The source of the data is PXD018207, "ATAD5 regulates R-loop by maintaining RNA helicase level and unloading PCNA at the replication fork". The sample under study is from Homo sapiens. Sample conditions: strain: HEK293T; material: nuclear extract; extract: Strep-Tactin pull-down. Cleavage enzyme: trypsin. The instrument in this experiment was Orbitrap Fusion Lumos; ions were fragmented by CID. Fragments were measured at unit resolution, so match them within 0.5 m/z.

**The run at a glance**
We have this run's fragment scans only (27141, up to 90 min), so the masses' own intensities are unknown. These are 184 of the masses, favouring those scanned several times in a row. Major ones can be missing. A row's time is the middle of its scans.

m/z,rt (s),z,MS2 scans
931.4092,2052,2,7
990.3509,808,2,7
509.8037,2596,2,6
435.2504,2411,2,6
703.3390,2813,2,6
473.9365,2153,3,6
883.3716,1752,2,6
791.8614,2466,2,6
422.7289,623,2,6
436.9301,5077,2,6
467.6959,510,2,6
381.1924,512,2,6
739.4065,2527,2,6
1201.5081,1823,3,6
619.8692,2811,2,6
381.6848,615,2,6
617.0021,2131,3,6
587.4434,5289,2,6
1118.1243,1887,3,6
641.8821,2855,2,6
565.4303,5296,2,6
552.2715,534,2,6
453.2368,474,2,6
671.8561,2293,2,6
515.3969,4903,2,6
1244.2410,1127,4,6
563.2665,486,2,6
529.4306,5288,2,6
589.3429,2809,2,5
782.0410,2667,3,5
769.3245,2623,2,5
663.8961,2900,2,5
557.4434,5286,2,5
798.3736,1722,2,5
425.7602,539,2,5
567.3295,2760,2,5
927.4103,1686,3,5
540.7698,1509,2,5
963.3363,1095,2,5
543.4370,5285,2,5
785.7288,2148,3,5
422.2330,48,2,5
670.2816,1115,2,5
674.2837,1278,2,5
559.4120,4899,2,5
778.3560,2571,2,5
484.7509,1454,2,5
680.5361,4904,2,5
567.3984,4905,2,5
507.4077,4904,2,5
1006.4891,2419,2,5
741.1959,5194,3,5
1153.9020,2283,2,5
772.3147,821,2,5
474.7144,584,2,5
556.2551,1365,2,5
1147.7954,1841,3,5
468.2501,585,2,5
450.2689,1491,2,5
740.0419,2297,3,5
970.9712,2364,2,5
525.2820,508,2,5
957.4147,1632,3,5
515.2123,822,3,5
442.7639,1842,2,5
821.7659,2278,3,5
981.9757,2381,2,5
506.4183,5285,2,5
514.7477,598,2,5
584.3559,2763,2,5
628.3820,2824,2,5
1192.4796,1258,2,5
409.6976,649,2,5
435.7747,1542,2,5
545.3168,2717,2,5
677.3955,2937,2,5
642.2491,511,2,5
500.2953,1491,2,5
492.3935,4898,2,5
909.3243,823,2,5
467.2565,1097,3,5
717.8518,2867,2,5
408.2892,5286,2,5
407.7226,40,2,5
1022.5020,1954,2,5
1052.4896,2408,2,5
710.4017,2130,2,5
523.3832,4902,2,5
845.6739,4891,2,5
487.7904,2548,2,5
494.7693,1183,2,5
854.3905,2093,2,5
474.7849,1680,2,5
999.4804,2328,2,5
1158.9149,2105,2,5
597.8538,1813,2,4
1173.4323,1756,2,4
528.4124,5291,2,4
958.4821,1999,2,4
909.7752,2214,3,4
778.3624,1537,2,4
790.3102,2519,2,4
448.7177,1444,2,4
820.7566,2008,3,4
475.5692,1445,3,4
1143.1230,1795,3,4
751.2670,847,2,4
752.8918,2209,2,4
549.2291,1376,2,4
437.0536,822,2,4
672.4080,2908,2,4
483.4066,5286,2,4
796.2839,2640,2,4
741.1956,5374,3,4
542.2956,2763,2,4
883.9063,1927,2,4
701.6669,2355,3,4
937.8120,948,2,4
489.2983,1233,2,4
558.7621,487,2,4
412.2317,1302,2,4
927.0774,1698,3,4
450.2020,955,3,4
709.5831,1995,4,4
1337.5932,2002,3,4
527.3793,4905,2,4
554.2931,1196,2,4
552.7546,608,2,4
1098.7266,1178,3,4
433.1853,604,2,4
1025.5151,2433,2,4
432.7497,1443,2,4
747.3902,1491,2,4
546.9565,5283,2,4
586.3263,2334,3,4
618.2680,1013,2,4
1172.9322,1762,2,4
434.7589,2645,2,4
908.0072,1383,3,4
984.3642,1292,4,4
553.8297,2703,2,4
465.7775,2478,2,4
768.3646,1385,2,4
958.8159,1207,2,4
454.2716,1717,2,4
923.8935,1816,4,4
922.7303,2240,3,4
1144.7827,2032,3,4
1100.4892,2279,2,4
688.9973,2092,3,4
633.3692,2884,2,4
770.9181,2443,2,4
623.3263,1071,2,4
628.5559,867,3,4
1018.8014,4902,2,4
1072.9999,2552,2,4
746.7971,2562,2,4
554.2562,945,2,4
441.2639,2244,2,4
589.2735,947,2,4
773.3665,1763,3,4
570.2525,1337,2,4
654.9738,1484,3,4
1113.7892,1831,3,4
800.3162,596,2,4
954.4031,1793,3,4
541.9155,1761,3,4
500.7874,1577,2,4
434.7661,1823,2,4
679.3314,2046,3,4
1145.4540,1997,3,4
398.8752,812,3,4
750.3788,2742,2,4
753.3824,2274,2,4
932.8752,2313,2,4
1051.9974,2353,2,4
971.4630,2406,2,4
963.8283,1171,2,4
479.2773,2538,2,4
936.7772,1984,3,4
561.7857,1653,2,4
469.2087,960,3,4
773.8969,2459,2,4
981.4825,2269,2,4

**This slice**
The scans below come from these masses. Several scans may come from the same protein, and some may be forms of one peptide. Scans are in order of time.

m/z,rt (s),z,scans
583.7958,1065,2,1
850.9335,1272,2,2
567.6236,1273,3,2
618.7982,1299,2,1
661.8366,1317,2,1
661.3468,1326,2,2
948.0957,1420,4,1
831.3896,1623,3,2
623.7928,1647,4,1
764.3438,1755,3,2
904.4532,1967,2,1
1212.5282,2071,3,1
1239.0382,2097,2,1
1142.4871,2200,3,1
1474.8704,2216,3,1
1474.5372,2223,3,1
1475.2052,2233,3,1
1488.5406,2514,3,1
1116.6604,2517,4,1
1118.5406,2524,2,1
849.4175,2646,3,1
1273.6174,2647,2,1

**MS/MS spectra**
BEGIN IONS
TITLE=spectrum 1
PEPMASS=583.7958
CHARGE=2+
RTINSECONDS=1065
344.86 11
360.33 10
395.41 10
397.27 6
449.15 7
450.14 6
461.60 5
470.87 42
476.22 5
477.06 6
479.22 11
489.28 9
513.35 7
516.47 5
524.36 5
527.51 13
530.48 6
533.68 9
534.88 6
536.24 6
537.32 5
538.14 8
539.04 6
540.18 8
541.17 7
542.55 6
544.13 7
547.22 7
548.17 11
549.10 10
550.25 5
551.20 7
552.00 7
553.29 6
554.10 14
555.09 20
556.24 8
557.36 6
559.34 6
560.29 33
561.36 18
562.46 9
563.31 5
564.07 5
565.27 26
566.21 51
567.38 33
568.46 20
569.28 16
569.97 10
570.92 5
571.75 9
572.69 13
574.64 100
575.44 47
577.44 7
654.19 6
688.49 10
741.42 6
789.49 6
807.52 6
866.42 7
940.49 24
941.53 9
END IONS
Best match: ILC[Trioxidation]TKAENAR
Posterior probability: 90%
Protein: Keratin, type I cuticular Ha2 (KRT32, Q14532) (or a close relative), a common contaminant
What each peak is:
344.86  y6++
360.33  y3
395.41  y7++ or b7-H2O++
470.87  y8++
479.22  b4
489.28  y4
527.51  y9++
560.29  y5
574.64  precursor-H2O++
688.49  y6
807.52  b7
940.49  y8
941.53  y8 isotope

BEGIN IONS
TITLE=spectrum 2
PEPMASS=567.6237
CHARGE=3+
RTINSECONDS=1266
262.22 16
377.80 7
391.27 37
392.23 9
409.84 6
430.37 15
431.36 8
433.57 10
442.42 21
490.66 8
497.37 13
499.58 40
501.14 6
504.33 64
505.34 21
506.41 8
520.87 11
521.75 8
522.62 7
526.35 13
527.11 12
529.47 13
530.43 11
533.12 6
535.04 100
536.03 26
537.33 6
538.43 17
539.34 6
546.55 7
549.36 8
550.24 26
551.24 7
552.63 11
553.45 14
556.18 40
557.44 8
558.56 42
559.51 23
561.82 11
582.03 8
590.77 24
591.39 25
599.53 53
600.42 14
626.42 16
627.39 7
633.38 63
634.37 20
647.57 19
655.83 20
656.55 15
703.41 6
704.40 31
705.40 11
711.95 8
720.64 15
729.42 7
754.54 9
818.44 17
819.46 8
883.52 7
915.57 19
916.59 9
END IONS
Best match: VRQLEQENAELESR
Posterior probability: 99%
Protein: Keratin, type I cuticular Ha2 (KRT32, Q14532) (or a close relative), a common contaminant
What each peak is:
262.22  y2
377.80  b6++
391.27  y3
392.23  y3 isotope
409.84  y7++
442.42  b7++
497.37  b4
499.58  b8++
504.33  y4
505.34  y4 isotope
535.04  b9++
538.43  y9++
561.82  precursor-H2O+++
599.53  b10++
626.42  b5
627.39  b5 isotope
633.38  y5
634.37  y5 isotope
655.83  b11++
704.40  y6
705.40  y6 isotope
720.64  b12++
754.54  b6
818.44  y7
819.46  y7 isotope
883.52  b7

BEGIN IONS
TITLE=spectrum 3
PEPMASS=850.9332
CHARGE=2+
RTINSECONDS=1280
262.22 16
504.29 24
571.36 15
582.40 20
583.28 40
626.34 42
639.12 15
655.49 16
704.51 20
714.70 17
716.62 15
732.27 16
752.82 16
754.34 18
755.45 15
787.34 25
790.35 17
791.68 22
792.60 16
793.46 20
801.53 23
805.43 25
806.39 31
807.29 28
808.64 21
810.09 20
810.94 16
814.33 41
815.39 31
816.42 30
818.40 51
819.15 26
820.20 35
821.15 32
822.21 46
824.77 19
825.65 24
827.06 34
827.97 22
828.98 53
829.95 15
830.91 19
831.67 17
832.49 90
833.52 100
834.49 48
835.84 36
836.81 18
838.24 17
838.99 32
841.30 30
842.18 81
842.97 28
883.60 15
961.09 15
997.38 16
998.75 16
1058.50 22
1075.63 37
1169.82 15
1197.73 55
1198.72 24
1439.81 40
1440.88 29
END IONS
The same neutral mass as scan 2, at another charge and at about the same time. Shared peaks include that scan's b5, b6, b7, y2, y4, y6 and y7.
Best match: VRQLEQENAELESR
Posterior probability: 99%
Protein: Keratin, type I cuticular Ha2 (KRT32, Q14532) (or a close relative), a common contaminant
What each peak is:
262.22  y2
504.29  y4
626.34  b5
704.51  y6
754.34  b6
801.53  y13++ or y7-NH3
818.40  y7
842.18  precursor-H2O++
883.60  b7
1058.50  y9-NH3
1075.63  y9
1197.73  b10
1198.72  b10 isotope
1439.81  b12
1440.88  b12 isotope

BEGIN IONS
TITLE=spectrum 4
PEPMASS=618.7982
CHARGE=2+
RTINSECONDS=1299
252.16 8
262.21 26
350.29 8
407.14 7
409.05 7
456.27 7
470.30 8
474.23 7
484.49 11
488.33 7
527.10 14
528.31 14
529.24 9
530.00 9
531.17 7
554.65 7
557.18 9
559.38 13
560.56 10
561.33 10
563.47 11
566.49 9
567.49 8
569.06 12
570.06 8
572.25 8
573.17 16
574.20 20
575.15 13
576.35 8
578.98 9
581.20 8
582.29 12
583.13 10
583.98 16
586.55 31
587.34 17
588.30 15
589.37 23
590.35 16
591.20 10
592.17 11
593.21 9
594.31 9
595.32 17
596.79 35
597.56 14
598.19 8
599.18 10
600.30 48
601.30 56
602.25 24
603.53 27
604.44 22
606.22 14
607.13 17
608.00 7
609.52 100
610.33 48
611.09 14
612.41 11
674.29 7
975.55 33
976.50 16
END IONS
Best match: IRWC[Trioxidation]RPDSR
Posterior probability: 85%
Close rivals: other (15%)
Protein: Keratin-associated protein 1-5 (KRTAP1-5, Q9BYS1) (or a close relative), a common contaminant
What each peak is:
252.16  b2-H2O
262.21  y2
474.23  y4
484.49  y7++
488.33  b7++
589.37  b4-H2O
607.13  b4
608.00  b4 isotope
609.52  precursor-H2O++
612.41  y5-H2O
975.55  b7
976.50  b7 isotope

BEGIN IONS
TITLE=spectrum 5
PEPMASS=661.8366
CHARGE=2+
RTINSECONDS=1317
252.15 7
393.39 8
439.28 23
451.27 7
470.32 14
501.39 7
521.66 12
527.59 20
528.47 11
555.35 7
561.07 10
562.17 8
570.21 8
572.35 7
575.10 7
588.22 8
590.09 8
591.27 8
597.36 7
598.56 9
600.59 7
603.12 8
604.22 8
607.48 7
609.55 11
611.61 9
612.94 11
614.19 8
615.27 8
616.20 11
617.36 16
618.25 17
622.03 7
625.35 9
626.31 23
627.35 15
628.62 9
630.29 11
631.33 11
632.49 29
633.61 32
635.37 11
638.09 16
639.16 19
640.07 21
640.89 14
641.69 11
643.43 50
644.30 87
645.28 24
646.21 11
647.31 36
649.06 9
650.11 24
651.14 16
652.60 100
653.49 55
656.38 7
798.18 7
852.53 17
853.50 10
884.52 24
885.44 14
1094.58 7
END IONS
Best match: ARLEGEIN[Deamidated]TYR
Posterior probability: 90%
Protein: Keratin, type I cuticular Ha2 (KRT32, Q14532) (or a close relative), a common contaminant
What each peak is:
439.28  y3
470.32  b4
652.60  precursor-H2O++
656.38  b6
884.52  b8
885.44  b8 isotope

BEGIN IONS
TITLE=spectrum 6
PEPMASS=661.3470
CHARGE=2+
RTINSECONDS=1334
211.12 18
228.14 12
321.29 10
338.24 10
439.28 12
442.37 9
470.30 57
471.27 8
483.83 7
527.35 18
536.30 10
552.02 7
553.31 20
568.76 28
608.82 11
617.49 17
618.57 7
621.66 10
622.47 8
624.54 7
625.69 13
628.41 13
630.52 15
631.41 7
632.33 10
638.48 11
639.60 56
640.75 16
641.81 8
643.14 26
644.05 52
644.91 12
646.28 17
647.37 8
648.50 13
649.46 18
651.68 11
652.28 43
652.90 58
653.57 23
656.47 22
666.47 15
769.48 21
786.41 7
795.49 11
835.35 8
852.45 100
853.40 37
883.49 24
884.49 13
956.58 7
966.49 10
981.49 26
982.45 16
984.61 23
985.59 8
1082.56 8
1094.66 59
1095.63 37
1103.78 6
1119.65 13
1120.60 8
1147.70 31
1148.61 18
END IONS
Relative to scan 5, this peptide measures about 0.98 Da lighter. Recurring here: that scan's b4, b6 and y3.
Best match: ARLEGEINTYR
Posterior probability: 99%
Protein: Keratin, type I cuticular Ha2 (KRT32, Q14532) (or a close relative), a common contaminant
What each peak is:
211.12  b2-NH3
228.14  b2
338.24  y2
439.28  y3
442.37  a4
470.30  b4
471.27  b4 isotope
483.83  b9-H2O++
527.35  b5
536.30  y4-NH3
553.31  y4
628.41  a6
652.28  precursor-H2O++
656.47  b6
666.47  y5
769.48  b7
795.49  y6
835.35  y7-NH3
852.45  y7
853.40  y7 isotope
883.49  b8
884.49  b8 isotope
956.58  a9
966.49  b9-H2O
981.49  y8
982.45  y8 isotope
984.61  b9
985.59  b9 isotope
1094.66  y9
1095.63  y9 isotope
1119.65  a10
1147.70  b10
1148.61  b10 isotope

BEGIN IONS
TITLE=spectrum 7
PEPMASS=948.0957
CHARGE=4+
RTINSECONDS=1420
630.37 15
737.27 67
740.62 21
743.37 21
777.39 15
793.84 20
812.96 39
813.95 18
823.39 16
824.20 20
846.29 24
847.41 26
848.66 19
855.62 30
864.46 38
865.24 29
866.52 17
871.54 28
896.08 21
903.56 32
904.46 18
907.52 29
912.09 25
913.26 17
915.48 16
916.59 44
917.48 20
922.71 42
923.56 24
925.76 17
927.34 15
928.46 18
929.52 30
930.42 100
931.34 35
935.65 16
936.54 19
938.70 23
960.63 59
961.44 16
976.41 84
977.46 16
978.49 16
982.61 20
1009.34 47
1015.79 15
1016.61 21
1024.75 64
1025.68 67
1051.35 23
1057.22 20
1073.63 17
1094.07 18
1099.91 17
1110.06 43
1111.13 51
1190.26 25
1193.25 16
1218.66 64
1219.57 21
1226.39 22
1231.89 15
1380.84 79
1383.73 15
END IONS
Best match: VNSC[Carbamidomethyl]C[Carbamidomethyl]GSVC[Carbamidomethyl]SDQGC[Carbamidomethyl]GLENC[Carbamidomethyl]C[Carbamidomethyl]RPSC[Carbamidomethyl]C[Carbamidomethyl]QTTC[Carbamidomethyl]C[Carbamidomethyl]R
Posterior probability: 90%
Protein: Keratin-associated protein 4-12 (KRTAP4-12, Q9BQ66) (or a close relative), a common contaminant
What each peak is:
740.62  y17+++
812.96  y19+++
847.41  b8-NH3
855.62  y20+++
864.46  b8
871.54  b16++
903.56  y13++
960.63  y14++
976.41  y23+++
1009.34  y24+++
1024.75  y15++ or b9
1110.06  y17++
1190.26  y18++
1218.66  y19++
1226.39  b11
1383.73  y22++

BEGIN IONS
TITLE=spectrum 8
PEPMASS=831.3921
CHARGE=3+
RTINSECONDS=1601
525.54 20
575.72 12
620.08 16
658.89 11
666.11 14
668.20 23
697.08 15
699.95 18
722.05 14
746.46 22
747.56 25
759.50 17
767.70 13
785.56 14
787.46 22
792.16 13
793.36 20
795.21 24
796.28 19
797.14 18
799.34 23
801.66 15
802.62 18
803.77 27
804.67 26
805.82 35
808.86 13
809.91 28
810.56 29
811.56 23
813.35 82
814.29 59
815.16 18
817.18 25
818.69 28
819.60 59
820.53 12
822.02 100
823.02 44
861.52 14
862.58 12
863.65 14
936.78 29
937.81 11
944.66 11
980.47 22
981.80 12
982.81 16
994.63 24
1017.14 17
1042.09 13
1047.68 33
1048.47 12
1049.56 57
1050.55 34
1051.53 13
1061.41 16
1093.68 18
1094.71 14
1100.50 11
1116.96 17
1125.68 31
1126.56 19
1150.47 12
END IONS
Best match: no reliable match

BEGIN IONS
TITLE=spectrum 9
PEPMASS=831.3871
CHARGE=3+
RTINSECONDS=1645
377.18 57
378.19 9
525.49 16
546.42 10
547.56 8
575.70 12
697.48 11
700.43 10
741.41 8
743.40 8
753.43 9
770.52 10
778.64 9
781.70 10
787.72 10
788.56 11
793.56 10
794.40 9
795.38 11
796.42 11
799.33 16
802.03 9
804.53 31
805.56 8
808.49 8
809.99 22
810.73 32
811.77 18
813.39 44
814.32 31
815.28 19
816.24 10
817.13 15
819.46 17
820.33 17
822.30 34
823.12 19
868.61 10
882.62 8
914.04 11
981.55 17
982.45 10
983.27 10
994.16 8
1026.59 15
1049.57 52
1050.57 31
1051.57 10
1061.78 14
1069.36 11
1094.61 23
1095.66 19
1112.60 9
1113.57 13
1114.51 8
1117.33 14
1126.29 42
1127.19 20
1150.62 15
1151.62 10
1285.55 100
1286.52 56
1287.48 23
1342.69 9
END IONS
Best match: IQEASHSQ[Deamidated]VLTM[Oxidation]TPDYQSHFR
Posterior probability: 98%
Protein: Keratin, type I cuticular Ha2 (KRT32, Q14532) (or a close relative), a common contaminant
What each peak is:
377.18  b7++
525.49  y8++
546.42  y4
753.43  b7
819.46  y6-H2O or b15-H2O++
882.62  b8
914.04  y15++
981.55  b9
1049.57  y8
1050.57  y8 isotope
1061.78  y18++
1094.61  b10
1095.66  b10 isotope
1126.29  y19++
1150.62  y9
1151.62  y9 isotope
1342.69  b12

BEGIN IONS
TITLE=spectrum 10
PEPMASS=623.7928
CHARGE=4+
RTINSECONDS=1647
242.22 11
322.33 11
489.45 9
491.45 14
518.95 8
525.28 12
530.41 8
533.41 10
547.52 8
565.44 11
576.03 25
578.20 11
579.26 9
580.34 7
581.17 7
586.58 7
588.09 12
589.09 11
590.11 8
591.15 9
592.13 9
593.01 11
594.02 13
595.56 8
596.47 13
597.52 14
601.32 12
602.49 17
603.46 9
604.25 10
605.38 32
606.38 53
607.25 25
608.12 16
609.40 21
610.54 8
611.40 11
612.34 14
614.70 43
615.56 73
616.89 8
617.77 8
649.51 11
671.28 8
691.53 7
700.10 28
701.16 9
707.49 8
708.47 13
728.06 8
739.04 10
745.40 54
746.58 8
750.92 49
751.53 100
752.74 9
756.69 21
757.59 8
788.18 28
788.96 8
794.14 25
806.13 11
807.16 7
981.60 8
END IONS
Best match: IQEASHSQ[Deamidated]VLTM[Oxidation]TPDYQSHFR
Posterior probability: 45%
Close rivals: IQ[Deamidated]EASHSQVLTM[Oxidation]TPDYQSHFR (25%); IQEASHSQVLTM[Oxidation]TPDYQ[Deamidated]SHFR (20%)
The fragments leave the site open.
Protein: Keratin, type I cuticular Ha2 (KRT32, Q14532) (or a close relative), a common contaminant
What each peak is under the best match:
242.22  b2
322.33  y2
491.45  b9++
525.28  y8++
649.51  y10++
700.10  y11++
750.92  y19+++
756.69  y12++
806.13  y13++
981.60  b9

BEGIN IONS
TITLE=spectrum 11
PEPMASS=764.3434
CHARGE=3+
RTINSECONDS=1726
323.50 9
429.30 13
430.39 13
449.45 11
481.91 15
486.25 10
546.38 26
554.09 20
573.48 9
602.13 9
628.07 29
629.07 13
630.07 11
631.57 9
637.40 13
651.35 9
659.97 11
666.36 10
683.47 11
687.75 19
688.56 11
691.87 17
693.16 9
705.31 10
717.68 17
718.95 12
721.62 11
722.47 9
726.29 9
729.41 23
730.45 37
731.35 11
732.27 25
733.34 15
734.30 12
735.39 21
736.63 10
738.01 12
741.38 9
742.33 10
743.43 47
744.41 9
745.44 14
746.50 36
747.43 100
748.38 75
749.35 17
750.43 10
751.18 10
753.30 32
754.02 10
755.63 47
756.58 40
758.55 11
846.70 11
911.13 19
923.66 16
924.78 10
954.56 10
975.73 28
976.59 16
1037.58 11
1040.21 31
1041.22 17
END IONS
Best match: VLEEMRC[Trioxidation]QYEAM[Oxidation]VEANRR
Posterior probability: 75%
Close rivals: other (25%)
Protein: Keratin, type I cuticular Ha2 (KRT32, Q14532) (or a close relative), a common contaminant, if the peptide is right
What each peak is:
546.38  y9++
628.07  y10++
691.87  y11++ or b11-H2O++
741.38  b6-NH3
911.13  y14++
975.73  y15++
1037.58  b8
1040.21  y16++

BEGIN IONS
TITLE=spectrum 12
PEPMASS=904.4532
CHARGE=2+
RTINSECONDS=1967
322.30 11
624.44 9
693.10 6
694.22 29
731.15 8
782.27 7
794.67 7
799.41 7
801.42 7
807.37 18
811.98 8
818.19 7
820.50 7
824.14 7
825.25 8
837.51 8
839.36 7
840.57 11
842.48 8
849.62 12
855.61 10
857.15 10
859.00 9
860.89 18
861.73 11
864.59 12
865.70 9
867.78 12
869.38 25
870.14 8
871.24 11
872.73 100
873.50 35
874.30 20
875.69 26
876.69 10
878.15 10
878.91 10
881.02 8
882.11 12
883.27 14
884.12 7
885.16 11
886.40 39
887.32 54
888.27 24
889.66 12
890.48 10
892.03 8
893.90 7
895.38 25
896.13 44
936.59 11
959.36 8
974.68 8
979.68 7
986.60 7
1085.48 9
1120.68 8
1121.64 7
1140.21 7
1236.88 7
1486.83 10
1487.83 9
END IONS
Best match: M[Oxidation]VVNIDNAKLAADDFR
Posterior probability: 90%
Protein: Keratin, type I cuticular Ha2 (KRT32, Q14532) (or a close relative), a common contaminant
What each peak is:
322.30  y2
694.22  y6
807.37  y7
895.38  precursor-H2O++
1120.68  y10
1121.64  y10 isotope
1486.83  b14
1487.83  b14 isotope

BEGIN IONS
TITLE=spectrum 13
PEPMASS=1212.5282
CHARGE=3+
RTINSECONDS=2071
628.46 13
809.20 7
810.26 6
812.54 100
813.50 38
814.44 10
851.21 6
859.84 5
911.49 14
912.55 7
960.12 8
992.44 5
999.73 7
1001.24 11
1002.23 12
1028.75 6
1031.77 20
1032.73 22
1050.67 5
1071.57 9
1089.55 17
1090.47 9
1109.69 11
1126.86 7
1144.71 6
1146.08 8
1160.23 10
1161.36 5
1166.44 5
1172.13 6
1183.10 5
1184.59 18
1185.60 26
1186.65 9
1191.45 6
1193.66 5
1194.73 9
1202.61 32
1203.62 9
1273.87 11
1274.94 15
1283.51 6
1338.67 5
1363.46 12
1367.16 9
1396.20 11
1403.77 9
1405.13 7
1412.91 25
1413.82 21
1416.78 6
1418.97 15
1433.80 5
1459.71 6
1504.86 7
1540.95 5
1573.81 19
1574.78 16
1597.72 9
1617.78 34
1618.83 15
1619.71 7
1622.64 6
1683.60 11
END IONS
Best match: SLLENEDC[Carbamidomethyl]KLPC[Carbamidomethyl]NPC[Carbamidomethyl]STPSC[Carbamidomethyl]TTC[Carbamidomethyl]VPSPC[Carbamidomethyl]VPR
Posterior probability: 90%
Protein: Keratin, type I cuticular Ha2 (KRT32, Q14532) (or a close relative), a common contaminant
What each peak is:
628.46  y5
812.54  y7
813.50  y7 isotope
859.84  y15++
911.49  y8
912.55  y8 isotope
1001.24  b17-H2O++
1071.57  y9
1089.55  b9
1090.47  b9 isotope
1146.08  y29+++
1160.23  y20-H2O++
1184.59  b10-H2O
1185.60  b10-NH3
1186.65  b10-NH3 isotope
1202.61  b10
1203.62  b10 isotope
1363.46  b23++
1403.77  b24-H2O++
1412.91  b24++
1416.78  y12-NH3
1433.80  y12
1459.71  b12
1504.86  b26++
1573.81  b13
1574.78  b13 isotope
1617.78  y14
1618.83  y14 isotope

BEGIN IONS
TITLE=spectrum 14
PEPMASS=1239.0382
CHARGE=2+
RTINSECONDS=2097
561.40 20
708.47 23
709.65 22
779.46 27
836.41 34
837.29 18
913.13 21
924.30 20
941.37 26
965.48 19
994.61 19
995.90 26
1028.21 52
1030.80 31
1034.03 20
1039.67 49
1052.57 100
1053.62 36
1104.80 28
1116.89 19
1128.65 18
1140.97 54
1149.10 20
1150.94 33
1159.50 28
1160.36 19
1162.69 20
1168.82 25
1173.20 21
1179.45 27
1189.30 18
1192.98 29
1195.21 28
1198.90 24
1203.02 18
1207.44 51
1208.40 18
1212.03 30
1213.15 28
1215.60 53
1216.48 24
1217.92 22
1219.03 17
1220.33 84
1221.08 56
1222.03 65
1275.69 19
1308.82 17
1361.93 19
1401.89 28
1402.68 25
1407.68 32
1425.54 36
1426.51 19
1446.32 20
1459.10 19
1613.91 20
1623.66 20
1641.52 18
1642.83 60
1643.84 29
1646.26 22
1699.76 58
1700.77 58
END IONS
Best match: AASGISGSM[Oxidation]GPGSWYSEGAFNGNEK
Posterior probability: 99%
Protein: Keratin, type I cuticular Ha2 (KRT32, Q14532) (or a close relative), a common contaminant
What each peak is:
561.40  y5
708.47  y6
779.46  y7
836.41  y8
837.29  y8 isotope
965.48  y9
995.90  y19++
1039.67  y20++
1052.57  y10
1053.62  y10 isotope
1215.60  y11
1216.48  y11 isotope
1407.68  b15-H2O
1425.54  b15
1426.51  b15 isotope
1623.66  b17-H2O
1642.83  y15
1643.84  y15 isotope
1699.76  y16
1700.77  y16 isotope

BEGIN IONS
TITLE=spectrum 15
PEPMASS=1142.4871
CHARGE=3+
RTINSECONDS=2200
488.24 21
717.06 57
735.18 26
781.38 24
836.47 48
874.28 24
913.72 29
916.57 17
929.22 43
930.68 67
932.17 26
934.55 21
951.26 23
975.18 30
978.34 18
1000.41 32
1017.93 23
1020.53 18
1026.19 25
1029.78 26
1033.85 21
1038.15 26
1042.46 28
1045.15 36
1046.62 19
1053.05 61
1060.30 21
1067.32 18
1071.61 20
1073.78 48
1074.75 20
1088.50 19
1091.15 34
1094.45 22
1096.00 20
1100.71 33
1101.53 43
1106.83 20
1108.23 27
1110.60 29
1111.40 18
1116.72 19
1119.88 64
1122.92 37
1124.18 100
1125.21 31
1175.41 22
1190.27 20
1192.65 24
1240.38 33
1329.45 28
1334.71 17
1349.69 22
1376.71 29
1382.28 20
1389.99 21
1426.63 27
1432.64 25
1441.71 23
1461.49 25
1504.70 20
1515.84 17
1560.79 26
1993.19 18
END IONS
Best match: M[Oxidation]WQLVTC[Carbamidomethyl]QESC[Carbamidomethyl]QPSIGAPSGC[Carbamidomethyl]DPASC[Carbamidomethyl]QPTR via the M+1 peak
Posterior probability: 55%
Close rivals: other (45%)
Protein: Keratin-associated protein 29-1 (KRTAP29-1, A8MX34) (or a close relative), a common contaminant, if the peptide is right
What each peak is:
717.06  y13++
916.57  y8
929.22  y18++
1073.78  y20++
1175.41  b9-NH3
1192.65  b9
1432.64  y13
1560.79  y15

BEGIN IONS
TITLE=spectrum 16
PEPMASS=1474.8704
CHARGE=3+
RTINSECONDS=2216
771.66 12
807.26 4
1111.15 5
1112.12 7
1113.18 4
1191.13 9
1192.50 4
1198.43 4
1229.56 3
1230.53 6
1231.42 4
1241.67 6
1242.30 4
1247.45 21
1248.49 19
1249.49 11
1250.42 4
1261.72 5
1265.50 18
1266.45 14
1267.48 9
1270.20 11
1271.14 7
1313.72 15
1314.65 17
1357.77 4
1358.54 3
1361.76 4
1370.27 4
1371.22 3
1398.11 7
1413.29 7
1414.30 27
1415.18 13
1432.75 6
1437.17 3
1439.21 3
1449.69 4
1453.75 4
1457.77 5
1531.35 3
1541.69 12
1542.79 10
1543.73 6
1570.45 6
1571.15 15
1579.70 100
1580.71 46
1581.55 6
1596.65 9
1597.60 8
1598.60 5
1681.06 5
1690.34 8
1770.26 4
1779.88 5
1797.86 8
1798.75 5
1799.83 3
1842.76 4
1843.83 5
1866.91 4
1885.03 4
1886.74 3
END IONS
Best match: TC[Carbamidomethyl]C[Carbamidomethyl]QTSFC[Carbamidomethyl]GYPSFSISGTC[Carbamidomethyl]GSSC[Carbamidomethyl]C[Carbamidomethyl]Q[Deamidated]PSC[Carbamidomethyl]C[Carbamidomethyl]ETSC[Carbamidomethyl]C[Carbamidomethyl]QPR
Posterior probability: 25%
Close rivals: TC[Carbamidomethyl]C[Carbamidomethyl]QTSFC[Carbamidomethyl]GYPSFSISGTC[Carbamidomethyl]GSSC[Carbamidomethyl]C[Carbamidomethyl]QPSC[Carbamidomethyl]C[Carbamidomethyl]ETSC[Carbamidomethyl]C[Carbamidomethyl]Q[Deamidated]PR (25%); TC[Carbamidomethyl]C[Carbamidomethyl]QTSFC[Carbamidomethyl]GYPSFSISGTC[Carbamidomethyl]GSSC[Carbamidomethyl]C[Carbamidomethyl]QPSC[Carbamidomethyl]C[Carbamidomethyl]ETSC[Carbamidomethyl]C[Carbamidomethyl]QPR via the M+1 peak (20%); other (30%)
Protein: Keratin-associated protein 1-5 (KRTAP1-5, Q9BYS1) (or a close relative), a common contaminant, if the peptide is right
What each peak is under the best match:
771.66  y12++
807.26  y6
1247.45  b10-H2O
1265.50  b10
1266.45  b10 isotope
1270.20  y21++
1313.72  y22++
1414.30  y24++
1449.69  b12
1531.35  y26++
1541.69  y12
1542.79  y12 isotope
1579.70  y27++
1596.65  b13
1597.60  b13 isotope
1886.74  y32++

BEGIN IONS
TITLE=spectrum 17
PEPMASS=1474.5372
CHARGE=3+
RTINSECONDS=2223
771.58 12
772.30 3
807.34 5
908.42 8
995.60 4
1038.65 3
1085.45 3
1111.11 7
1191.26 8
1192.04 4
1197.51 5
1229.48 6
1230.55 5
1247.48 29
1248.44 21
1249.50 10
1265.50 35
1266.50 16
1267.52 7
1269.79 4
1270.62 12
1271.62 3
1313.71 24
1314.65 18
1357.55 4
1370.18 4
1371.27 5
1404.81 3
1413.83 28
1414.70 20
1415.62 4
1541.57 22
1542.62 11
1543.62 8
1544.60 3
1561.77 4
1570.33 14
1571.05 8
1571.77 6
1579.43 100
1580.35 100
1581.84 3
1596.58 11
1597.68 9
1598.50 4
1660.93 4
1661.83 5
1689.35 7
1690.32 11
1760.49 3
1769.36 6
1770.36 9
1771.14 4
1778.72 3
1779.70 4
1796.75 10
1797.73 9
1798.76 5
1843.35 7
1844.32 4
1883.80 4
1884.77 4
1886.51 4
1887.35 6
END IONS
Best match: TC[Carbamidomethyl]C[Carbamidomethyl]QTSFC[Carbamidomethyl]GYPSFSISGTC[Carbamidomethyl]GSSC[Carbamidomethyl]C[Carbamidomethyl]QPSC[Carbamidomethyl]C[Carbamidomethyl]ETSC[Carbamidomethyl]C[Carbamidomethyl]QPR
Posterior probability: 99%
Protein: Keratin-associated protein 1-5 (KRTAP1-5, Q9BYS1) (or a close relative), a common contaminant
What each peak is:
771.58  y12++
807.34  y6
908.42  y7
1085.45  b9-NH3
1111.11  y18++
1197.51  y9
1247.48  b10-H2O
1265.50  b10
1266.50  b10 isotope
1313.71  y22++
1357.55  y10
1370.18  y23++
1413.83  y24++
1541.57  y12
1542.62  y12 isotope
1570.33  y27-H2O++
1579.43  y27++
1596.58  b13
1597.68  b13 isotope
1689.35  y29++
1769.36  y30++
1778.72  b15-H2O
1796.75  b15
1797.73  b15 isotope
1883.80  b16
1884.77  b16 isotope

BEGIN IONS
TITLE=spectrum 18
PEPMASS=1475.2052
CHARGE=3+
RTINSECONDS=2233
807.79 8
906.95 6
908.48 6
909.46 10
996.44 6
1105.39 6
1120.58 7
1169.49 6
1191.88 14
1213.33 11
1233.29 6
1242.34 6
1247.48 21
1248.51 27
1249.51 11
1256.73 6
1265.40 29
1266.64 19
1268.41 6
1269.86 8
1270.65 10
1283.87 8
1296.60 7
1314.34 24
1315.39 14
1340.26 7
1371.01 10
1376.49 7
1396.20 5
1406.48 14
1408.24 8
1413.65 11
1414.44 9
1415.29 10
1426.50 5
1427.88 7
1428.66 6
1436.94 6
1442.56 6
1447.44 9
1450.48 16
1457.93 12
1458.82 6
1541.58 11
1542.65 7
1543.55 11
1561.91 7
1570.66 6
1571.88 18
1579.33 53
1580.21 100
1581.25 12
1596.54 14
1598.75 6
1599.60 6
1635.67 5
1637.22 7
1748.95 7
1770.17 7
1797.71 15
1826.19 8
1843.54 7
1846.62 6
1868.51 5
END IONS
Best match: TC[Carbamidomethyl]C[Carbamidomethyl]QTSFC[Carbamidomethyl]GYPSFSISGTC[Carbamidomethyl]GSSC[Carbamidomethyl]C[Carbamidomethyl]QPSC[Carbamidomethyl]C[Carbamidomethyl]ETSC[Carbamidomethyl]C[Carbamidomethyl]QPR via the M+2 peak
Posterior probability: 55%
Close rivals: other (45%)
Protein: Keratin-associated protein 1-5 (KRTAP1-5, Q9BYS1) (or a close relative), a common contaminant, if the peptide is right
What each peak is:
908.48  y7
1247.48  b10-H2O
1248.51  b10-NH3
1249.51  b10-NH3 isotope
1265.40  b10
1269.86  y21++
1413.65  y24++
1426.50  y11-H2O
1541.58  y12
1542.65  y12 isotope
1579.33  y27++
1596.54  b13

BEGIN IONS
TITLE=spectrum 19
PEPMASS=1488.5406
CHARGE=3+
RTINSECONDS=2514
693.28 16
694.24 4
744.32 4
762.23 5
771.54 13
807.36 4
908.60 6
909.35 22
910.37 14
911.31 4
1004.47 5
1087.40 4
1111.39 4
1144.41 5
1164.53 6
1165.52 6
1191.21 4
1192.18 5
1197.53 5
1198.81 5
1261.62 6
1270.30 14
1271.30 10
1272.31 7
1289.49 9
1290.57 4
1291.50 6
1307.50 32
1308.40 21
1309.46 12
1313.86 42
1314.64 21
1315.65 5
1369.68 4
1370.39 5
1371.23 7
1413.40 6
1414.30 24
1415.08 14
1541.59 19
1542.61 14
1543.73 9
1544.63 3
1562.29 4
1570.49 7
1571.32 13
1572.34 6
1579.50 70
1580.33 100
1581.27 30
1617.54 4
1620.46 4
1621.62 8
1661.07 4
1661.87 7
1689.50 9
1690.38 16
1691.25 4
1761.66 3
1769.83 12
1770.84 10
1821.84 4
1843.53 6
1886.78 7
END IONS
Compared with scan 17, the neutral mass is about 42.01 Da heavier. Recurring here: that scan's y6, y7, y9, y12, y12++, y22++, y27++ and y29++. Shifted by that mass: that scan's b10 to 1307.50.
Best match: [Acetyl]-TC[Carbamidomethyl]C[Carbamidomethyl]QTSFC[Carbamidomethyl]GYPSFSISGTC[Carbamidomethyl]GSSC[Carbamidomethyl]C[Carbamidomethyl]QPSC[Carbamidomethyl]C[Carbamidomethyl]ETSC[Carbamidomethyl]C[Carbamidomethyl]QPR
Posterior probability: 90%
Protein: Keratin-associated protein 1-5 (KRTAP1-5, Q9BYS1) (or a close relative), a common contaminant
What each peak is:
693.28  b5
694.24  b5 isotope
771.54  y12++
807.36  y6
908.60  y7
909.35  b7-H2O
1087.40  b8
1144.41  b9
1191.21  y19++
1197.53  y9
1270.30  y21++
1289.49  b10-H2O
1290.57  b10-H2O isotope
1307.50  b10
1308.40  b10 isotope
1313.86  y22++
1541.59  y12
1542.61  y12 isotope
1579.50  y27++
1621.62  b13-NH3
1689.50  y29++

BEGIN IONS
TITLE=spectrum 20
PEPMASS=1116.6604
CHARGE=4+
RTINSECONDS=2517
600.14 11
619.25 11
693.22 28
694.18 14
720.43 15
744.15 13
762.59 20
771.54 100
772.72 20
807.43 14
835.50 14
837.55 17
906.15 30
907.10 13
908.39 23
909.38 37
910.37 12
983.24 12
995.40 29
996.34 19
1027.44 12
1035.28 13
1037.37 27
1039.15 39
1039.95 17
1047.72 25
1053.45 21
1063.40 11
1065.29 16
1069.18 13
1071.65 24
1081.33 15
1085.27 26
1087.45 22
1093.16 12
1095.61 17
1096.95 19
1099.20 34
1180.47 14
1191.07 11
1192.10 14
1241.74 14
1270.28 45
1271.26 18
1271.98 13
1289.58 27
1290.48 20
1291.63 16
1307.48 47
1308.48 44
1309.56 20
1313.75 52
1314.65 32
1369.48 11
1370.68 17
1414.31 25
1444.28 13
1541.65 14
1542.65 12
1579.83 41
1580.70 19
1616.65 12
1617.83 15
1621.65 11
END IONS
Same neutral mass as scan 19, in a different charge state and at about the same time. Shared peaks include that scan's b10, y6, y7, y12, y12++, y19++, y21++ and y22++.
Best match: [Acetyl]-TC[Carbamidomethyl]C[Carbamidomethyl]QTSFC[Carbamidomethyl]GYPSFSISGTC[Carbamidomethyl]GSSC[Carbamidomethyl]C[Carbamidomethyl]QPSC[Carbamidomethyl]C[Carbamidomethyl]ETSC[Carbamidomethyl]C[Carbamidomethyl]QPR
Posterior probability: 90%
Protein: Keratin-associated protein 1-5 (KRTAP1-5, Q9BYS1) (or a close relative), a common contaminant
What each peak is:
693.22  b5
694.18  b5 isotope
720.43  y5
771.54  y12++
807.43  y6
835.50  y13++
908.39  y7
909.38  b7-H2O
995.40  y15++
1037.37  y8
1039.15  y16++
1087.45  b8
1180.47  y9-NH3
1191.07  y19++
1241.74  y20++
1270.28  y21++
1307.48  b10
1308.48  b10 isotope
1313.75  y22++
1541.65  y12
1542.65  y12 isotope

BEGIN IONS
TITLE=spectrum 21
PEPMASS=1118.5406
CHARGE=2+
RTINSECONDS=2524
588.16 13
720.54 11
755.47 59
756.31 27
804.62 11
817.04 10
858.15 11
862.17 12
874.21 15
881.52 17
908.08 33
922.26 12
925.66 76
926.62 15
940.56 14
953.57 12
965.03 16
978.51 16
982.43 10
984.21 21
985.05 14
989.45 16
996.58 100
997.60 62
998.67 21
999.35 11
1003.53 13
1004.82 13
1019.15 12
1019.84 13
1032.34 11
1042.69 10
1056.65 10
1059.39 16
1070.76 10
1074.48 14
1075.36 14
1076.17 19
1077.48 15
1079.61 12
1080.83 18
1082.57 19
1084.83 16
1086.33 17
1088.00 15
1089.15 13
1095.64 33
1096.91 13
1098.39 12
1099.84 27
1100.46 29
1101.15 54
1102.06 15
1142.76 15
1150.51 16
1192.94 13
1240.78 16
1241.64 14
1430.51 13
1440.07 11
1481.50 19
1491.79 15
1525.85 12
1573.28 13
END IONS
Best match: IKDFLQGSSC[Trioxidation]IAGIYNETTK
Posterior probability: 30%
Close rivals: other (70%)
Protein: Desmoplakin (DSP, P15924), if the peptide is right
What each peak is:
755.47  y6
756.31  y6 isotope
925.66  y8
926.62  y8 isotope
940.56  y17++
978.51  y9-H2O
996.58  y9
997.60  y9 isotope
1240.78  b11
1241.64  b11 isotope
1491.79  y14

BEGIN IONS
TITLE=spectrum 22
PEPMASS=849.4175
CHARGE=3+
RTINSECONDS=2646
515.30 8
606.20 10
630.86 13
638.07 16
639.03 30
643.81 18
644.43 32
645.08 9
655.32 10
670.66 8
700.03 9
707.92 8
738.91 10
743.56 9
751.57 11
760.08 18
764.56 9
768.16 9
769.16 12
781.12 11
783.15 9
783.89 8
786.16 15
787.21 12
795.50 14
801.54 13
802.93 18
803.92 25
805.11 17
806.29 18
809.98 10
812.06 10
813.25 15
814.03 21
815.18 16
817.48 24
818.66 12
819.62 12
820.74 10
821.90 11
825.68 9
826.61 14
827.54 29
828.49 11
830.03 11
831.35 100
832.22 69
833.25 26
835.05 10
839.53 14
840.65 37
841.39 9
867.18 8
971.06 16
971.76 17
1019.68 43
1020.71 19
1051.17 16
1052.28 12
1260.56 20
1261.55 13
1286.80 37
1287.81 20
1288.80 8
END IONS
Best match: [Acetyl]-ADGC[Carbamidomethyl]C[Carbamidomethyl]PGNTTAIPAVPTITTYPVK
Posterior probability: 90%
Protein: Keratin-associated protein 29-1 (KRTAP29-1, A8MX34) (or a close relative), a common contaminant
What each peak is:
606.20  b5
630.86  b12++
764.56  b15++
813.25  b16++
1019.68  y9
1020.71  y9 isotope
1051.17  y20++
1260.56  b12
1261.55  b12 isotope
1286.80  y12
1287.81  y12 isotope

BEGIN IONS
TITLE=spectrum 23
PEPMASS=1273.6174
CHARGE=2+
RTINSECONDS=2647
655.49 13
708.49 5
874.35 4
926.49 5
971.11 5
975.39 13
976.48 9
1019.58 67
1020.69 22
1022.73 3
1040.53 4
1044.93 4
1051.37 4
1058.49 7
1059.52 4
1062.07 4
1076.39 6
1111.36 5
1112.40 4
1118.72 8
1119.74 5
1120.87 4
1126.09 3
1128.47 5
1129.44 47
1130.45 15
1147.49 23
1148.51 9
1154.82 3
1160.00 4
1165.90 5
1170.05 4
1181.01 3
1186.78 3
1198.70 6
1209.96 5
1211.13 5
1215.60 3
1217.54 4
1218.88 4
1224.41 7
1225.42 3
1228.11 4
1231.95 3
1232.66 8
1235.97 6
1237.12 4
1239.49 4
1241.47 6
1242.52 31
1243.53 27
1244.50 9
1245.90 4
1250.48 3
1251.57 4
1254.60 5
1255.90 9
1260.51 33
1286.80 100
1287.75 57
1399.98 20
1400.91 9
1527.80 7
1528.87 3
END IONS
Same neutral mass as scan 22, at another charge and at about the same time. Recurring here: scan 22's b12, y9 and y12.
Best match: [Acetyl]-ADGC[Carbamidomethyl]C[Carbamidomethyl]PGNTTAIPAVPTITTYPVK
Posterior probability: 99%
Protein: Keratin-associated protein 29-1 (KRTAP29-1, A8MX34) (or a close relative), a common contaminant
What each peak is:
708.49  y6
874.35  b8
971.11  y19++
975.39  b9
976.48  b9 isotope
1019.58  y9
1020.69  y9 isotope
1058.49  b10-H2O
1076.39  b10
1118.72  y10
1119.74  y10 isotope
1129.44  b11-H2O
1147.49  b11
1148.51  b11 isotope
1242.52  b12-H2O
1260.51  b12
1286.80  y12
1287.75  y12 isotope
1399.98  y13
1400.91  y13 isotope
1527.80  b15
1528.87  b15 isotope

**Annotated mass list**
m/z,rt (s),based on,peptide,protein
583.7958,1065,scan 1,ILC[Trioxidation]TKAENAR,"KRT32 (or a close relative), a contaminant"
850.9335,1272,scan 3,VRQLEQENAELESR,"KRT32 (or a close relative), a contaminant"
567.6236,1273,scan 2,VRQLEQENAELESR,"KRT32 (or a close relative), a contaminant"
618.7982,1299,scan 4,IRWC[Trioxidation]RPDSR,"KRTAP1-5 (or a close relative), a contaminant"
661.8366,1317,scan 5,ARLEGEIN[Deamidated]TYR,"KRT32 (or a close relative), a contaminant"
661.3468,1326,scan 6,ARLEGEINTYR,"KRT32 (or a close relative), a contaminant"
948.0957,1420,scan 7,VNSC[Carbamidomethyl]C[Carbamidomethyl]GSVC[Carbamidomethyl]SDQGC[Carbamidomethyl]GLENC[Carbamidomethyl]C[Carbamidomethyl]RPSC[Carbamidomethyl]C[Carbamidomethyl]QTTC[Carbamidomethyl]C[Carbamidomethyl]R,"KRTAP4-12 (or a close relative), a contaminant"
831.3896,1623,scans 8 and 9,IQEASHSQ[Deamidated]VLTM[Oxidation]TPDYQSHFR,"KRT32 (or a close relative), a contaminant"
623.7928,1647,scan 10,IQEASHSQ[Deamidated]VLTM[Oxidation]TPDYQSHFR (site uncertain),"KRT32 (or a close relative), a contaminant"
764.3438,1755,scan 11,VLEEMRC[Trioxidation]QYEAM[Oxidation]VEANRR (uncertain),"KRT32 (or a close relative), a contaminant, if the peptide is right"
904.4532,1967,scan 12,M[Oxidation]VVNIDNAKLAADDFR,"KRT32 (or a close relative), a contaminant"
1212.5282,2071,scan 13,SLLENEDC[Carbamidomethyl]KLPC[Carbamidomethyl]NPC[Carbamidomethyl]STPSC[Carbamidomethyl]TTC[Carbamidomethyl]VPSPC[Carbamidomethyl]VPR,"KRT32 (or a close relative), a contaminant"
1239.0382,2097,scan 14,AASGISGSM[Oxidation]GPGSWYSEGAFNGNEK,"KRT32 (or a close relative), a contaminant"
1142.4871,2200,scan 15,M[Oxidation]WQLVTC[Carbamidomethyl]QESC[Carbamidomethyl]QPSIGAPSGC[Carbamidomethyl]DPASC[Carbamidomethyl]QPTR via the M+1 peak (uncertain),"KRTAP29-1 (or a close relative), a contaminant, if the peptide is right"
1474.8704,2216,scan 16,TC[Carbamidomethyl]C[Carbamidomethyl]QTSFC[Carbamidomethyl]GYPSFSISGTC[Carbamidomethyl]GSSC[Carbamidomethyl]C[Carbamidomethyl]Q[Deamidated]PSC[Carbamidomethyl]C[Carbamidomethyl]ETSC[Carbamidomethyl]C[Carbamidomethyl]QPR (only a guess),"KRTAP1-5 (or a close relative), a contaminant, if the peptide is right"
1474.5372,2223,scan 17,TC[Carbamidomethyl]C[Carbamidomethyl]QTSFC[Carbamidomethyl]GYPSFSISGTC[Carbamidomethyl]GSSC[Carbamidomethyl]C[Carbamidomethyl]QPSC[Carbamidomethyl]C[Carbamidomethyl]ETSC[Carbamidomethyl]C[Carbamidomethyl]QPR,"KRTAP1-5 (or a close relative), a contaminant"
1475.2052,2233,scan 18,TC[Carbamidomethyl]C[Carbamidomethyl]QTSFC[Carbamidomethyl]GYPSFSISGTC[Carbamidomethyl]GSSC[Carbamidomethyl]C[Carbamidomethyl]QPSC[Carbamidomethyl]C[Carbamidomethyl]ETSC[Carbamidomethyl]C[Carbamidomethyl]QPR via the M+2 peak (uncertain),"KRTAP1-5 (or a close relative), a contaminant, if the peptide is right"
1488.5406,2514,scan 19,[Acetyl]-TC[Carbamidomethyl]C[Carbamidomethyl]QTSFC[Carbamidomethyl]GYPSFSISGTC[Carbamidomethyl]GSSC[Carbamidomethyl]C[Carbamidomethyl]QPSC[Carbamidomethyl]C[Carbamidomethyl]ETSC[Carbamidomethyl]C[Carbamidomethyl]QPR,"KRTAP1-5 (or a close relative), a contaminant"
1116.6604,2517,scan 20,[Acetyl]-TC[Carbamidomethyl]C[Carbamidomethyl]QTSFC[Carbamidomethyl]GYPSFSISGTC[Carbamidomethyl]GSSC[Carbamidomethyl]C[Carbamidomethyl]QPSC[Carbamidomethyl]C[Carbamidomethyl]ETSC[Carbamidomethyl]C[Carbamidomethyl]QPR,"KRTAP1-5 (or a close relative), a contaminant"
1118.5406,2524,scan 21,IKDFLQGSSC[Trioxidation]IAGIYNETTK (only a guess),"DSP, if the peptide is right"
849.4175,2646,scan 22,[Acetyl]-ADGC[Carbamidomethyl]C[Carbamidomethyl]PGNTTAIPAVPTITTYPVK,"KRTAP29-1 (or a close relative), a contaminant"
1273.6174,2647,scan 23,[Acetyl]-ADGC[Carbamidomethyl]C[Carbamidomethyl]PGNTTAIPAVPTITTYPVK,"KRTAP29-1 (or a close relative), a contaminant"

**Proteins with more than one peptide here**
- Scans 1, 2, 3, 5, 6, 9, 10, 12, 13 and 14: 7 peptides of Keratin, type I cuticular Ha2 (KRT32, Q14532), a common contaminant. These scans cover residues 73-97, 114-148, 157-182 and 387-428 of its 448 residues. Scan 11 may belong here too.
- Scans 4, 17, 19 and 20: 2 peptides of Keratin-associated protein 1-5 (KRTAP1-5, Q9BYS1), a common contaminant. These scans cover residues 2-38 and 116-124 of its 174 residues. Scans 16 and 18 may belong here too.